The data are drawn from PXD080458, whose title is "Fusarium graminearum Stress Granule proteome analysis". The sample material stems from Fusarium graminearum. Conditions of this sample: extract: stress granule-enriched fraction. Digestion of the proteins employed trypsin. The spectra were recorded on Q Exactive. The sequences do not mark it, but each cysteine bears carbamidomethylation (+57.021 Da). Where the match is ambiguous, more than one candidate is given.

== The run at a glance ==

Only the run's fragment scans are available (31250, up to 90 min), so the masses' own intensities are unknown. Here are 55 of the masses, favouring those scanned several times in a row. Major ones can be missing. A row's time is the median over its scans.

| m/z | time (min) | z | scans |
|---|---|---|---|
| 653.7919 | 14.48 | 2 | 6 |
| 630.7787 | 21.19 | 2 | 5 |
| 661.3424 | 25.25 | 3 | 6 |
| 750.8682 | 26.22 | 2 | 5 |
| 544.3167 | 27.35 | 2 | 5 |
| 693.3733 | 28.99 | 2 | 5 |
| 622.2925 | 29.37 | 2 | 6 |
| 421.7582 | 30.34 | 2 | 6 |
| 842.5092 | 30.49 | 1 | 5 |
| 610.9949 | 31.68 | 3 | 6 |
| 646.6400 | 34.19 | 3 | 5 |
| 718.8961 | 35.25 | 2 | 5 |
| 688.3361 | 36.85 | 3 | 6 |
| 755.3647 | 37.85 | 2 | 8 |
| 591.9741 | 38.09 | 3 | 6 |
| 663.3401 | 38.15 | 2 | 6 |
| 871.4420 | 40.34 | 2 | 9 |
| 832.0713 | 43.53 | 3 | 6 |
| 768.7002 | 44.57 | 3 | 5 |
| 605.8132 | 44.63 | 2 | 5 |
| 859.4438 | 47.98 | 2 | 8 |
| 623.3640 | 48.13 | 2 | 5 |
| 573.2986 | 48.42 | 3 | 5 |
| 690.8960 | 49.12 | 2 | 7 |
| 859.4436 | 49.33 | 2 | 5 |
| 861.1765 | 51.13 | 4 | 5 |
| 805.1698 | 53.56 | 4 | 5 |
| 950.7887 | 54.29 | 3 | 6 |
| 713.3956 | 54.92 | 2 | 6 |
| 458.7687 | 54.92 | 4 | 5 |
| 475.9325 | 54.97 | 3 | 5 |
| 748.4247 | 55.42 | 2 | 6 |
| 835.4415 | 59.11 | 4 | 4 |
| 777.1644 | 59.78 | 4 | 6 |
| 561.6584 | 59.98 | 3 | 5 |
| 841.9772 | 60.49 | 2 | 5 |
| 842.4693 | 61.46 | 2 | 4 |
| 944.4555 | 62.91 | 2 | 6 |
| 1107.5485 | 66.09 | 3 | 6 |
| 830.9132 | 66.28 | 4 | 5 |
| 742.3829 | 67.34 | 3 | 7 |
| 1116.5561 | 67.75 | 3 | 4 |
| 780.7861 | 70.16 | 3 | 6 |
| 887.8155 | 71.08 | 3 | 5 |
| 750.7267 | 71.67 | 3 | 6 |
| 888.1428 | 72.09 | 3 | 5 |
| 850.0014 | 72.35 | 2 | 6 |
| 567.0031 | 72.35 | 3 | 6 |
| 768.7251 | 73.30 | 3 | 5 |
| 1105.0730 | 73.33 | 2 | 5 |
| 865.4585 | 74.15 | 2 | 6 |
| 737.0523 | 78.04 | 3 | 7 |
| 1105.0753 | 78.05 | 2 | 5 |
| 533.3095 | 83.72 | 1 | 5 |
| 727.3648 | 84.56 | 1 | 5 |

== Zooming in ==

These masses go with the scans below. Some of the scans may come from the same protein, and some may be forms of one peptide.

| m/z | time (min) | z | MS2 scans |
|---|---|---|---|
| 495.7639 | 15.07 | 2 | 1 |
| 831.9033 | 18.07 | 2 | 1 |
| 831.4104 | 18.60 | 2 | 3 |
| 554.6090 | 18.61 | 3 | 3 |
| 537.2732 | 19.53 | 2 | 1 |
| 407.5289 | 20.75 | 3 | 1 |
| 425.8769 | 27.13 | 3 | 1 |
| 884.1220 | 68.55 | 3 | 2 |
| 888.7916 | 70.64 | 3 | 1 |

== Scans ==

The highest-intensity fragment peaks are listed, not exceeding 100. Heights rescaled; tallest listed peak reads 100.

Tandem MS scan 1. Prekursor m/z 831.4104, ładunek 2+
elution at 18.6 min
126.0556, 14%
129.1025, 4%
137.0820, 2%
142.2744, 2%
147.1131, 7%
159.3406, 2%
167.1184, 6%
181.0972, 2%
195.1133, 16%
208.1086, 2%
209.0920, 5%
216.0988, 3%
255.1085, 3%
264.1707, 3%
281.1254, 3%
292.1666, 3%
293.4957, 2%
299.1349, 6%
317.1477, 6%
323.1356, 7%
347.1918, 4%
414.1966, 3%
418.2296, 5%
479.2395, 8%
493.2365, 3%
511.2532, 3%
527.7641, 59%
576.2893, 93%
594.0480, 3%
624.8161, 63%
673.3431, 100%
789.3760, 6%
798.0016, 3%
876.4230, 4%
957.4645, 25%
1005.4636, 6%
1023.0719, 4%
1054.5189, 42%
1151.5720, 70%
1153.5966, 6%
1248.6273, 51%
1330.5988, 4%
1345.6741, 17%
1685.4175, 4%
Interpreted peaks:
129.1025: y1-H2O
147.1131: y1
167.1184: int. PP-CO
195.1133: int. PP
216.0988: int. SQ
292.1666: int. PPP
299.1349: b3-H2O
317.1477: b3
347.1918: y3
414.1966: b4
418.2296: y4
479.2395: y10++
493.2365: b5-H2O
511.2532: b5
527.7641: y11++
576.2893: y12++
624.8161: y13++
673.3431: y14++
789.3760: y8
957.4645: y10
1054.5189: y11
1151.5720: y12
1248.6273: y13
1345.6741: y14
Possible sequences:
1. TSQPPPPPAGANEAAEK (prob. 0.99)
From: biotin synthase (FGRAMPH1_01T00747, I1R9W4, Gibberella zeae)

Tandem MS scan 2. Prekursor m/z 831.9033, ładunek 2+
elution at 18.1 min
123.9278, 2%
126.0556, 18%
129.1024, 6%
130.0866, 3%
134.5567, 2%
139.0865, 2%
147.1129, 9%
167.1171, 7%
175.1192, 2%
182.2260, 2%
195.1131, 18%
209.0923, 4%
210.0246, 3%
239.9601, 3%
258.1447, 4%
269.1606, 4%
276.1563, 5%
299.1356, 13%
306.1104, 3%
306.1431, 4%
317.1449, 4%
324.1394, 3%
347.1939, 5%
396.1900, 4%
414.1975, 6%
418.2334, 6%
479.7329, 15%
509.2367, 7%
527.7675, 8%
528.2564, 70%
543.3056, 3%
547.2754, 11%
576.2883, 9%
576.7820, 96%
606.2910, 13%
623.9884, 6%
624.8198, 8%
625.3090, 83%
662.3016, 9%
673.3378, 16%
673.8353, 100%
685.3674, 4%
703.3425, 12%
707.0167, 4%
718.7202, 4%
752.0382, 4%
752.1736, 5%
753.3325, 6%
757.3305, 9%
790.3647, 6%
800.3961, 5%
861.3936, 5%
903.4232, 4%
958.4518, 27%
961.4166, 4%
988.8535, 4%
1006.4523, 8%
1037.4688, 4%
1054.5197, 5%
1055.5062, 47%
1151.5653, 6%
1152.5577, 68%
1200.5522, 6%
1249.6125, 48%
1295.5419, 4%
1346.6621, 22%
Compared with scan 1, this peptide measures about 0.99 Da heavier. Recurring here: that scan's b3, b4, y1, y3 and y4. Moved by the same mass, divided by the ion's charge: that scan's y8 to 790.3647, y10 to 958.4518, y10++ to 479.7329, y11 to 1055.5062, y11++ to 528.2564.
Interpreted peaks:
129.1024: y1-H2O
130.0866: y1-NH3
147.1129: y1
167.1171: int. PP-CO
195.1131: int. PP
258.1447: y2-H2O
276.1563: y2
299.1356: b3-H2O
317.1449: b3
347.1939: y3
396.1900: b4-H2O
414.1975: b4
418.2334: y4
479.7329: y10++
509.2367: int. PPAGAN(deam)
528.2564: y11++
547.2754: y5
576.7820: y12++
625.3090: y13++
662.3016: y6
673.8353: y14++
790.3647: y8
861.3936: y9
958.4518: y10
1055.5062: y11
1152.5577: y12
1249.6125: y13
1346.6621: y14
Possible sequences:
1. TSQPPPPPAGAN(deam)EAAEK (prob. 0.99)
From: biotin synthase (FGRAMPH1_01T00747, I1R9W4, Gibberella zeae)

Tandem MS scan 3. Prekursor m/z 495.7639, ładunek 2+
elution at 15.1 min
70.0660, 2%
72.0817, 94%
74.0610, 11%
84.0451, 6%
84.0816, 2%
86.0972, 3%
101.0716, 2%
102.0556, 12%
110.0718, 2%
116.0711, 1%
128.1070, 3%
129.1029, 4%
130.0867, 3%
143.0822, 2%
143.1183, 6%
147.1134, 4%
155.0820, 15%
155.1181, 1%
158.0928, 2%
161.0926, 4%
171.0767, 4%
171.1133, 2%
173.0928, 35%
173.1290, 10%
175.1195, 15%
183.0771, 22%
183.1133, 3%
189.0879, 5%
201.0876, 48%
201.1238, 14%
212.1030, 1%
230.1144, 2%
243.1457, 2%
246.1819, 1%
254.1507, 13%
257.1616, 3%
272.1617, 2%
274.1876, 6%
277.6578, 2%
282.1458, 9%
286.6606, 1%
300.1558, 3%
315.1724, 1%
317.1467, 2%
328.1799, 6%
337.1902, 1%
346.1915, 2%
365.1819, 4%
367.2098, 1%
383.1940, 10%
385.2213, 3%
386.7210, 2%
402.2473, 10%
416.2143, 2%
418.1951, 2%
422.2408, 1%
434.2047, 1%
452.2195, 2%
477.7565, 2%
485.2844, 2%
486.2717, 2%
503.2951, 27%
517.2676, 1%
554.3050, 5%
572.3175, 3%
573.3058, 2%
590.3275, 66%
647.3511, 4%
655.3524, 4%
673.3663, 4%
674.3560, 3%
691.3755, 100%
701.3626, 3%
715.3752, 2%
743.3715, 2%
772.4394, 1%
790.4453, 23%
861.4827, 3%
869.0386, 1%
Interpreted peaks:
72.0817: V immonium
74.0610: T immonium
84.0451: E-H2O immonium
101.0716: Q immonium
102.0556: a1
143.1183: int. AV-CO
158.0928: y1-NH3
161.0926: int. TS-CO
171.0767: int. TS-H2O
171.1133: int. AV
173.0928: a2
173.1290: int. VT-CO
175.1195: y1
183.0771: b2-H2O
183.1133: int. VT-H2O
189.0879: int. TS
201.0876: b2
201.1238: int. VT
212.1030: int. TQ-H2O
230.1144: int. TQ
243.1457: y4-H2O++
257.1616: y2-NH3
272.1617: a3
274.1876: y2
282.1458: b3-H2O
286.6606: y5-H2O++
300.1558: b3
317.1467: int. STQ
337.1902: y6-H2O++
346.1915: y6++
383.1940: b4-H2O
385.2213: y3-NH3
386.7210: y7-H2O++
402.2473: y3
416.2143: int. STQV
418.1951: int. TSTQ
422.2408: y8-H2O++
485.2844: y4-H2O
486.2717: y4-NH3
503.2951: y4
572.3175: y5-H2O
573.3058: y5-NH3
590.3275: y5
673.3663: y6-H2O
691.3755: y6
772.4394: y7-H2O
790.4453: y7
861.4827: y8
Possible sequences:
1. EAVTSTQVR (prob. 0.99)
From: biotin synthase (FGRAMPH1_01T00747, I1R9W4, Gibberella zeae)

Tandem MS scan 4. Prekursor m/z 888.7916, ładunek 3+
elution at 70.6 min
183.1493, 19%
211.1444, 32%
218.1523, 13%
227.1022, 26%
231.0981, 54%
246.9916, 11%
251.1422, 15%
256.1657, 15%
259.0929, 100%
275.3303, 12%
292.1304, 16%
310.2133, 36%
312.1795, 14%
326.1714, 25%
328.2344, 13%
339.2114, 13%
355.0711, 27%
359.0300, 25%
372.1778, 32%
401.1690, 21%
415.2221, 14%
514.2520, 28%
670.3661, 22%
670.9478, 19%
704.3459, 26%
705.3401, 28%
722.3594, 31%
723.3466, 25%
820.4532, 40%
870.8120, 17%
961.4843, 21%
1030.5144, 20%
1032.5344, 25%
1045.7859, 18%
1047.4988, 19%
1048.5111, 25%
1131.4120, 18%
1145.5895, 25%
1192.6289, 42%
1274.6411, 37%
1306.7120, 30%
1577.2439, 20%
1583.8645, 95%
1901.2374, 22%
Interpreted peaks: none
Possible sequences: unknown

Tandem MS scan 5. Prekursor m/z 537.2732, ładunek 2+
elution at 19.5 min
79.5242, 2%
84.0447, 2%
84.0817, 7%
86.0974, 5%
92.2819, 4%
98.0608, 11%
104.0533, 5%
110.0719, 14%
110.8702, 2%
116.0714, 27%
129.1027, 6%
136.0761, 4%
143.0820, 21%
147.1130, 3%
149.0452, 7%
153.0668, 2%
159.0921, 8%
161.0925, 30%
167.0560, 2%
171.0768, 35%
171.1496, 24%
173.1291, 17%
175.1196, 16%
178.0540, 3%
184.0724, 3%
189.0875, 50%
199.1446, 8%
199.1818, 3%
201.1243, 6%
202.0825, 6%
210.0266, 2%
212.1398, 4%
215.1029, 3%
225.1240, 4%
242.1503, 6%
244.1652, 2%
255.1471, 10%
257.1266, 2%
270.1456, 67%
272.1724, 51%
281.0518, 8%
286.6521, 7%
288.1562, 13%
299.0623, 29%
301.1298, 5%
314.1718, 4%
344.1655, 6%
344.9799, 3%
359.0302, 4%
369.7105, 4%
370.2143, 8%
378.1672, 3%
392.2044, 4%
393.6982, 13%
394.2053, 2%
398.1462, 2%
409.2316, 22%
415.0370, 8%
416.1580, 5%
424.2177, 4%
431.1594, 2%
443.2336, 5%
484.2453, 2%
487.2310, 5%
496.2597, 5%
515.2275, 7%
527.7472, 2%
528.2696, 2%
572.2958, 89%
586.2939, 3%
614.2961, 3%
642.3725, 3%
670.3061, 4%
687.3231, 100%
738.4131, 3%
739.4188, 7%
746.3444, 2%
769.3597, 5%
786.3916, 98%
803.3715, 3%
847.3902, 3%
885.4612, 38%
Interpreted peaks:
110.0719: H immonium
136.0761: Y immonium
161.0925: a2
171.0768: b2-H2O
171.1496: int. VV-CO
173.1291: int. TV-CO
175.1196: y1
189.0875: b2
199.1446: int. VV
201.1243: int. TV
215.1029: int. VD
255.1471: y2-NH3
270.1456: b3-H2O
272.1724: y2
286.6521: y4++
288.1562: b3
301.1298: int. YH
314.1718: int. VVD
344.1655: y5++
378.1672: int. VDY
392.2044: y3-NH3
393.6982: y6++
409.2316: y3
416.1580: int. DYH
443.2336: y7++
484.2453: b5-H2O
515.2275: int. VDYH
528.2696: parent-H2O++
572.2958: y4
687.3231: y5
769.3597: y6-NH3
786.3916: y6
885.4612: y7
Possible sequences:
1. STVVDYHPR (prob. 0.99)
From: biotin synthase (FGRAMPH1_01T00747, I1R9W4, Gibberella zeae)

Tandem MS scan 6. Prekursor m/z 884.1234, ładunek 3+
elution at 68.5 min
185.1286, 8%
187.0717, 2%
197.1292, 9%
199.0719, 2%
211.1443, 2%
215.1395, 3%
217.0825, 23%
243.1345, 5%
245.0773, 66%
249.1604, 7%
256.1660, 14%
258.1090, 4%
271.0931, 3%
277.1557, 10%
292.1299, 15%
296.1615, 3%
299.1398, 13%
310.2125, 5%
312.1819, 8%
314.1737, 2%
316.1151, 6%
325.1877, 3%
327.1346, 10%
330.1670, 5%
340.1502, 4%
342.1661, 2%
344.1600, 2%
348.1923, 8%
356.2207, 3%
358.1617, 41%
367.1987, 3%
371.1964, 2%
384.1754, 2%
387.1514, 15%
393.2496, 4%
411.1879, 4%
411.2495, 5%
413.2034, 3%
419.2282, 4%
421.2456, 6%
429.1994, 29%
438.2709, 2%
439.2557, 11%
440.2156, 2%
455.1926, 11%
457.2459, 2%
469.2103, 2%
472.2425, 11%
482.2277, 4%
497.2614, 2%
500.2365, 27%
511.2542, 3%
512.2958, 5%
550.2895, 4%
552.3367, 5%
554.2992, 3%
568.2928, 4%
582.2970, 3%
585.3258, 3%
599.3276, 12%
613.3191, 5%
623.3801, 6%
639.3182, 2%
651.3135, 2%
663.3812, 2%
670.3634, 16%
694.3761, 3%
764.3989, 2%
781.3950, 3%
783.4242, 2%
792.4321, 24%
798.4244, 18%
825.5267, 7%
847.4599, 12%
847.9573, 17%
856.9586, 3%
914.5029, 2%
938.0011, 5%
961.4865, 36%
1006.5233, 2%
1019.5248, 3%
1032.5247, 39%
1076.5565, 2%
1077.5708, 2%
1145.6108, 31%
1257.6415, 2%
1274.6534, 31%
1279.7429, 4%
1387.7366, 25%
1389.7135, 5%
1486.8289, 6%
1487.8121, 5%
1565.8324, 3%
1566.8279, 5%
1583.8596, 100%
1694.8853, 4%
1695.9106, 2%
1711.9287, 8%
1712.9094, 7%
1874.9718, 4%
Interpreted peaks:
185.1286: int. IA
197.1292: int. PV
215.1395: int. EI-CO
217.0825: a2
243.1345: int. EI
245.0773: b2
249.1604: int. IY-CO
256.1660: int. IAA
277.1557: int. IY
292.1299: int. YQ
296.1615: int. EIA-H2O
299.1398: int. YY-CO
310.2125: int. PVL
312.1819: y2
314.1737: int. EIA
325.1877: int. QPV
327.1346: int. YY
330.1670: a3
340.1502: b3-H2O
348.1923: int. AIY
356.2207: int. LEL
358.1617: b3
411.1879: b4-H2O
411.2495: y3
419.2282: int. AAIY
429.1994: b4
438.2709: int. QPVL
439.2557: int. PVLE
455.1926: int. YYQ
472.2425: y8-H2O++
482.2277: b5-H2O
500.2365: b5
511.2542: int. AIYY
512.2958: y4
552.3367: int. PVLEL
582.2970: y5-NH3
585.3258: a6
599.3276: y5
613.3191: b6
623.3801: int. PVLELA
670.3634: y6
694.3761: y12++
781.3950: y7-NH3
783.4242: y14-H2O++
792.4321: y14++
798.4244: y7
847.4599: y15-H2O++
847.9573: y15-NH3++
938.0011: y16++
961.4865: y8
1019.5248: y17++
1032.5247: y9
1145.6108: y10
1274.6534: y11
1387.7366: y12
1566.8279: y14-NH3
1583.8596: y14
1694.8853: y15-NH3
1711.9287: y15
1874.9718: y16
Possible sequences:
1. DEIAAIYYQPVLELAYQASTVHR (prob. 0.99)
From: biotin synthase (FGRAMPH1_01T00747, I1R9W4, Gibberella zeae)

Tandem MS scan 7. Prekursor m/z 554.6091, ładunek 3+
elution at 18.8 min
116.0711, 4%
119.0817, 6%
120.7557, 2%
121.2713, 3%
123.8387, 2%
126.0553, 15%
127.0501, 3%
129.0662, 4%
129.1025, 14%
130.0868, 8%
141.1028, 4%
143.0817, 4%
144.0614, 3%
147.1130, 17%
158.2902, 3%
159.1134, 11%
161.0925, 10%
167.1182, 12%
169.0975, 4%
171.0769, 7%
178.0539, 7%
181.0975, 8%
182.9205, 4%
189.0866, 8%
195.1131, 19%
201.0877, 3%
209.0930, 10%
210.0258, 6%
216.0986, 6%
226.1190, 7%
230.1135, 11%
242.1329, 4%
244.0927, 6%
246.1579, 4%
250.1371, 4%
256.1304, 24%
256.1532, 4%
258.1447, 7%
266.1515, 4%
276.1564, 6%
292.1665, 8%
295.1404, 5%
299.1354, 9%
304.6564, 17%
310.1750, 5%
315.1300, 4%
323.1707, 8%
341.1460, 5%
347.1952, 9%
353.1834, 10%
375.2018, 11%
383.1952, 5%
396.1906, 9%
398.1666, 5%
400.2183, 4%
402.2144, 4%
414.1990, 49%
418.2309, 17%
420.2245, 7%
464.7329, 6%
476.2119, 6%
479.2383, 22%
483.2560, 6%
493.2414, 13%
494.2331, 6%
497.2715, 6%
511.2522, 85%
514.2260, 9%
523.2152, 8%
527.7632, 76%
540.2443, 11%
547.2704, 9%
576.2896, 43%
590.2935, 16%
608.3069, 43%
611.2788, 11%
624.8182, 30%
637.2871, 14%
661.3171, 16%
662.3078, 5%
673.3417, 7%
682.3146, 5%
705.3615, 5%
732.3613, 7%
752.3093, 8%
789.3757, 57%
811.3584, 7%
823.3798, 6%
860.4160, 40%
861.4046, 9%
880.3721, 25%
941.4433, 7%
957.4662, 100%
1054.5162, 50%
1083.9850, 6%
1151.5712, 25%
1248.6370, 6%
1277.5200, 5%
Same neutral mass as scan 1, in a different charge state and at about the same time. Recurring here: scan 1's y10++, y11, y11++, y12, y12++, y13, y13++ and y14++.
Interpreted peaks:
129.0662: int. AG
129.1025: y1-H2O
130.0868: y1-NH3
141.1028: int. PA-CO
143.0817: int. AA
147.1130: y1
161.0925: a2
167.1182: int. PP-CO
169.0975: int. PA
171.0769: b2-H2O
189.0866: b2
195.1131: int. PP
201.0877: int. EA
216.0986: int. SQ
226.1190: int. QP
244.0927: int. NE
258.1447: y2-H2O
266.1515: int. PPA
276.1564: y2
292.1665: int. PPP
299.1354: b3-H2O
315.1300: int. ANE
323.1707: int. QPP
347.1952: y3
396.1906: b4-H2O
400.2183: y4-H2O
414.1990: b4
418.2309: y4
420.2245: int. QPPP
479.2383: y10++
483.2560: a5
493.2414: b5-H2O
511.2522: b5
527.7632: y11++
540.2443: int. PAGANE
547.2704: y5
576.2896: y12++
590.2935: b6-H2O
608.3069: b6
624.8182: y13++
661.3171: y6
673.3417: y14++
705.3615: b7
732.3613: y7
789.3757: y8
860.4160: y9
957.4662: y10
1054.5162: y11
1151.5712: y12
1248.6370: y13
Possible sequences:
1. TSQPPPPPAGANEAAEK (prob. 0.99)
From: biotin synthase (FGRAMPH1_01T00747, I1R9W4, Gibberella zeae)

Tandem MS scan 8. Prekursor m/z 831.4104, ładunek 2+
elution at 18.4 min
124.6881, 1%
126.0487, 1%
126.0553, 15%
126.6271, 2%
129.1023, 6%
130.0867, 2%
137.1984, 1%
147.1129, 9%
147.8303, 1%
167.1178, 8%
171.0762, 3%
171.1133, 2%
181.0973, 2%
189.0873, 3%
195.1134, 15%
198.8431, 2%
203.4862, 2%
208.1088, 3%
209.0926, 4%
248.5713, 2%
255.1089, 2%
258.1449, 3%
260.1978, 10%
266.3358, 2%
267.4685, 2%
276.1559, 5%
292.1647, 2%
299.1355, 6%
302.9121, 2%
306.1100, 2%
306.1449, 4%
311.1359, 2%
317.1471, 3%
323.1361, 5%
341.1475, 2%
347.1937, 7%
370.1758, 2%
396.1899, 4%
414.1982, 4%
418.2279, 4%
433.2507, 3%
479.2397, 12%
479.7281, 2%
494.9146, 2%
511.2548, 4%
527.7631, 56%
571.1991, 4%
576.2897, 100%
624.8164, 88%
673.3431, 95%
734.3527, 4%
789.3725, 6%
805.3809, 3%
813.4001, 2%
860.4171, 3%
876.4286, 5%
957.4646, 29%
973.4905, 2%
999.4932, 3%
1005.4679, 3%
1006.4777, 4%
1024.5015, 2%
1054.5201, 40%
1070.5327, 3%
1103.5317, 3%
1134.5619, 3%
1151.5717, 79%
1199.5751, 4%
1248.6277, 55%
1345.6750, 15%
Same precursor as scan 1 and at about the same time. The peaks in common include scan 1's y11, y11++, y12, y12++, y13, y13++, y14 and y14++.
Interpreted peaks:
129.1023: y1-H2O
130.0867: y1-NH3
147.1129: y1
167.1178: int. PP-CO
171.0762: b2-H2O
189.0873: b2
195.1134: int. PP
258.1449: y2-H2O
276.1559: y2
292.1647: int. PPP
299.1355: b3-H2O
317.1471: b3
347.1937: y3
396.1899: b4-H2O
414.1982: b4
418.2279: y4
479.2397: y10++
511.2548: b5
527.7631: y11++
576.2897: y12++
624.8164: y13++
673.3431: y14++
789.3725: y8
860.4171: y9
957.4646: y10
1054.5201: y11
1151.5717: y12
1248.6277: y13
1345.6750: y14
Possible sequences:
1. TSQPPPPPAGANEAAEK (prob. 0.99)
From: biotin synthase (FGRAMPH1_01T00747, I1R9W4, Gibberella zeae)

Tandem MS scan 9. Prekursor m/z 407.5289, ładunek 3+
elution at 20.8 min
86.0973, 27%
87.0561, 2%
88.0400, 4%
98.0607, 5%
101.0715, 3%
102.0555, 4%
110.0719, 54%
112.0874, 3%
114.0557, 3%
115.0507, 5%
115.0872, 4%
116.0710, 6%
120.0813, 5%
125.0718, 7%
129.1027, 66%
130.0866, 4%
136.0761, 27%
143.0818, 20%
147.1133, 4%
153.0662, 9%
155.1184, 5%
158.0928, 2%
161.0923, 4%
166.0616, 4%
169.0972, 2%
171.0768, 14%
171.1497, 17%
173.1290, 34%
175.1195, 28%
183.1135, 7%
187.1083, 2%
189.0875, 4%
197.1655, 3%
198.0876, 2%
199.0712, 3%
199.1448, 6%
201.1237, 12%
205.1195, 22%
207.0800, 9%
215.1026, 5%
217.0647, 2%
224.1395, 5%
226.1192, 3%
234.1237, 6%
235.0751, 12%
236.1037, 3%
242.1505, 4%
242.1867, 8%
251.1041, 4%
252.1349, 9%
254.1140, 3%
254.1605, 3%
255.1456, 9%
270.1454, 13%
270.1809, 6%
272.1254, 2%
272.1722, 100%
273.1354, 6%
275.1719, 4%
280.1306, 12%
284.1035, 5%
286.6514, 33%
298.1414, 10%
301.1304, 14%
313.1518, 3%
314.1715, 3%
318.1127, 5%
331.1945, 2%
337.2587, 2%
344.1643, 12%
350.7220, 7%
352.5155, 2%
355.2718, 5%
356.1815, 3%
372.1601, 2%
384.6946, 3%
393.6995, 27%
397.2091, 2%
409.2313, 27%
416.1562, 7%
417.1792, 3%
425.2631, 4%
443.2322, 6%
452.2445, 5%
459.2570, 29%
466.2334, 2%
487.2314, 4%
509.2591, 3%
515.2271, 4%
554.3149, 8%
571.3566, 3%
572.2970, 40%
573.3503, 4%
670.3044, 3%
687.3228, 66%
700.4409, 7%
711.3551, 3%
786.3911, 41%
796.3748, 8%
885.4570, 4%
Relative to scan 5, this peptide measures about 147.03 Da heavier. Recurring here: scan 5's y4, y4++, y5, y5++, y6, y6++, y7 and y7++.
Interpreted peaks:
88.0400: D immonium
110.0719: H immonium
112.0874: R-NH3 immonium
136.0761: Y immonium
158.0928: y1-NH3
161.0923: int. ST-CO
171.0768: b2-CH4SO
171.1497: int. VV-CO
173.1290: int. TV-CO
175.1195: y1
183.1135: int. TV-H2O
187.1083: int. VD-CO
189.0875: int. ST
199.1448: int. VV
201.1237: int. TV
205.1195: y3++
207.0800: a2
215.1026: int. VD
217.0647: b2-H2O
235.0751: b2
254.1605: y2-H2O
255.1456: y2-NH3
272.1254: b3-CH4SO
272.1722: y2
273.1354: int. YH-CO
286.6514: y4++
301.1304: int. YH
314.1715: int. VVD
318.1127: b3-H2O
344.1643: y5++
384.6946: y6-H2O++
393.6995: y6++
409.2313: y3
416.1562: int. DYH
417.1792: b4-H2O
443.2322: y7++
515.2271: int. VDYH
572.2970: y4
687.3228: y5
786.3911: y6
885.4570: y7
Possible sequences:
1. M(ox)STVVDYHPR (prob. 0.99)
From: biotin synthase (FGRAMPH1_01T00747, I1R9W4, Gibberella zeae)

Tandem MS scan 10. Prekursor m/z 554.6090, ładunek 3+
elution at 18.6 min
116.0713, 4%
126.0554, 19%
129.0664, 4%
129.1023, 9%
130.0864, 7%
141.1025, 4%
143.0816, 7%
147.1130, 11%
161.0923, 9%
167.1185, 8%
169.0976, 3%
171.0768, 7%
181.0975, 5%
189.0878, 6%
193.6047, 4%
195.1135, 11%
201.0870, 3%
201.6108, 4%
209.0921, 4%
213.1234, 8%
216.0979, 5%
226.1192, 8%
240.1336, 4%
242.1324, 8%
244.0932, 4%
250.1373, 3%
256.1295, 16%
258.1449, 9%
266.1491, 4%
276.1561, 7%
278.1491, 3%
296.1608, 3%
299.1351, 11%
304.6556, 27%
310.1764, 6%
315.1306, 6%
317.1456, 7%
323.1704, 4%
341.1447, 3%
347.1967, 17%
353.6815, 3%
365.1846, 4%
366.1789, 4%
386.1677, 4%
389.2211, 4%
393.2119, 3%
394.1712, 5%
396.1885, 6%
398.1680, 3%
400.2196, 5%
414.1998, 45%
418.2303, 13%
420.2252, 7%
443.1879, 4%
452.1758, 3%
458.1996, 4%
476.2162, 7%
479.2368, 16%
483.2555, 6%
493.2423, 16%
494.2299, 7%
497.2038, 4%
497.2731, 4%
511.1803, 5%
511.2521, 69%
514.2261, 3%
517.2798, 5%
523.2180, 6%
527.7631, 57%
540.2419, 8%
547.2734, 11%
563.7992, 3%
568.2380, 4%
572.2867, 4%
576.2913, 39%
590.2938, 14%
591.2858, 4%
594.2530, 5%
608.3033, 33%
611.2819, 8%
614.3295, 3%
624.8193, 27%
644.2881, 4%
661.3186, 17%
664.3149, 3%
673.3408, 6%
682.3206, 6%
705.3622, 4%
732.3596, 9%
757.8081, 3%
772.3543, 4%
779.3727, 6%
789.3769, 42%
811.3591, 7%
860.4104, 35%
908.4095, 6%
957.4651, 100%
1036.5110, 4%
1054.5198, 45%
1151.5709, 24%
The same precursor as scan 7 and at about the same time. The peaks in common include that scan's y10, y10++, y11, y11++, y12, y12++, y13++ and y14++.
Interpreted peaks:
129.0664: int. AG
129.1023: y1-H2O
130.0864: y1-NH3
141.1025: int. PA-CO
143.0816: int. AA
147.1130: y1
161.0923: a2
167.1185: int. PP-CO
169.0976: int. PA
171.0768: b2-H2O
189.0878: b2
195.1135: int. PP
201.0870: int. EA
216.0979: int. SQ
226.1192: int. QP
244.0932: int. NE
258.1449: y2-H2O
266.1491: int. PPA
276.1561: y2
299.1351: b3-H2O
315.1306: int. ANE
317.1456: b3
323.1704: int. QPP
347.1967: y3
386.1677: int. ANEA
389.2211: int. PPPP
396.1885: b4-H2O
400.2196: y4-H2O
414.1998: b4
418.2303: y4
420.2252: int. QPPP
479.2368: y10++
483.2555: a5
493.2423: b5-H2O
494.2299: b5-NH3
511.2521: b5
517.2798: int. PPPPAG
527.7631: y11++
540.2419: int. PAGANE
547.2734: y5
576.2913: y12++
590.2938: b6-H2O
608.3033: b6
624.8193: y13++
644.2881: y6-NH3
661.3186: y6
673.3408: y14++
705.3622: b7
732.3596: y7
772.3543: y8-NH3
789.3769: y8
860.4104: y9
957.4651: y10
1036.5110: y11-H2O
1054.5198: y11
1151.5709: y12
Possible sequences:
1. TSQPPPPPAGANEAAEK (prob. 0.99)
From: biotin synthase (FGRAMPH1_01T00747, I1R9W4, Gibberella zeae)

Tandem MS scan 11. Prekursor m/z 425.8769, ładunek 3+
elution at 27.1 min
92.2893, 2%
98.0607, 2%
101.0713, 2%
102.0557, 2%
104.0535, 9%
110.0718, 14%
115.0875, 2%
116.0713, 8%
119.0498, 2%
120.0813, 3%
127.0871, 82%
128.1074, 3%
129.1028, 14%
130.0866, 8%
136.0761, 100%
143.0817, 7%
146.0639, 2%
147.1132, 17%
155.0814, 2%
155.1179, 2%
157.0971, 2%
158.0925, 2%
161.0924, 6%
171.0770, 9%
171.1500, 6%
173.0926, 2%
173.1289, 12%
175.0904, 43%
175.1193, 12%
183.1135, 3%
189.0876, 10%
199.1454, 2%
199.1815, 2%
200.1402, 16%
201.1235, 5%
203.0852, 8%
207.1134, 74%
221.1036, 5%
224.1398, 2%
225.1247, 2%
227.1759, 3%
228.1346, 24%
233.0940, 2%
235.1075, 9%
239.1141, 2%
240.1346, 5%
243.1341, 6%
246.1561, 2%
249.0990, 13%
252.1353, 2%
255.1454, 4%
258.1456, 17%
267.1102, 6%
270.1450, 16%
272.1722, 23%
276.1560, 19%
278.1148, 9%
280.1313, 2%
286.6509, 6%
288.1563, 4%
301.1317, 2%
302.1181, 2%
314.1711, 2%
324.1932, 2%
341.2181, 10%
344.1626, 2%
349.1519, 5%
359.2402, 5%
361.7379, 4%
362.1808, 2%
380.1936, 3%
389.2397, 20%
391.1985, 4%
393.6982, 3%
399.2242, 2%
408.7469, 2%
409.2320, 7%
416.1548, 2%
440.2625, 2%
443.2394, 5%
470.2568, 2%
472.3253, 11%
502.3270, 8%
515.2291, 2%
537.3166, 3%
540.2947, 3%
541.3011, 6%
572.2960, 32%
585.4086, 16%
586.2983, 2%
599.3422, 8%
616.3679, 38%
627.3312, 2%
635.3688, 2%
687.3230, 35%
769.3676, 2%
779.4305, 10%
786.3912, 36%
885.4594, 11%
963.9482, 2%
Compared with scan 5, this peptide measures about 202.08 Da heavier. Shared peaks include that scan's y3, y4, y4++, y5, y5++, y6, y6++ and y7.
Interpreted peaks:
104.0535: M immonium
110.0718: H immonium
136.0761: Y immonium
158.0925: y1-NH3
175.0904: a2
175.1193: y1
203.0852: b2
255.1454: y2-NH3
270.1450: int. STV-H2O
272.1722: y2
286.6509: y4++
288.1563: int. STV
314.1711: int. VVD
344.1626: y5++
393.6982: y6++
409.2320: y3
416.1548: int. DYH
515.2291: int. VDYH
572.2960: y4
687.3230: y5
769.3676: y6-NH3
786.3912: y6
885.4594: y7
Possible sequences:
1. AMSTVVDYHPR (prob. 0.99)
From: biotin synthase (FGRAMPH1_01T00747, I1R9W4, Gibberella zeae)

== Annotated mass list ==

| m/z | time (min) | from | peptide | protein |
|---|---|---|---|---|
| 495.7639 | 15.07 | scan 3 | EAVTSTQVR | biotin synthase (I1R9W4) |
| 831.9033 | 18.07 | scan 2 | TSQPPPPPAGAN(deam)EAAEK | biotin synthase (I1R9W4) |
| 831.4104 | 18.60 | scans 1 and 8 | TSQPPPPPAGANEAAEK | biotin synthase (I1R9W4) |
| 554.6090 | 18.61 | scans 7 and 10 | TSQPPPPPAGANEAAEK | biotin synthase (I1R9W4) |
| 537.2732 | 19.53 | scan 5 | STVVDYHPR | biotin synthase (I1R9W4) |
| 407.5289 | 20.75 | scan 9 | M(ox)STVVDYHPR | biotin synthase (I1R9W4) |
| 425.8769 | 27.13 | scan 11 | AMSTVVDYHPR | biotin synthase (I1R9W4) |
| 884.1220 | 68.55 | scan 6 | DEIAAIYYQPVLELAYQASTVHR | biotin synthase (I1R9W4) |
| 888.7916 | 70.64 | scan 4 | not assigned | - |

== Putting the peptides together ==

- Scans 1, 2, 3, 5, 6, 7, 8, 9, 10 and 11: 6 peptides of biotin synthase (FGRAMPH1_01T00747, I1R9W4, Gibberella zeae). These scans cover residues 34-61, 73-81 and 87-109 of its 410 residues.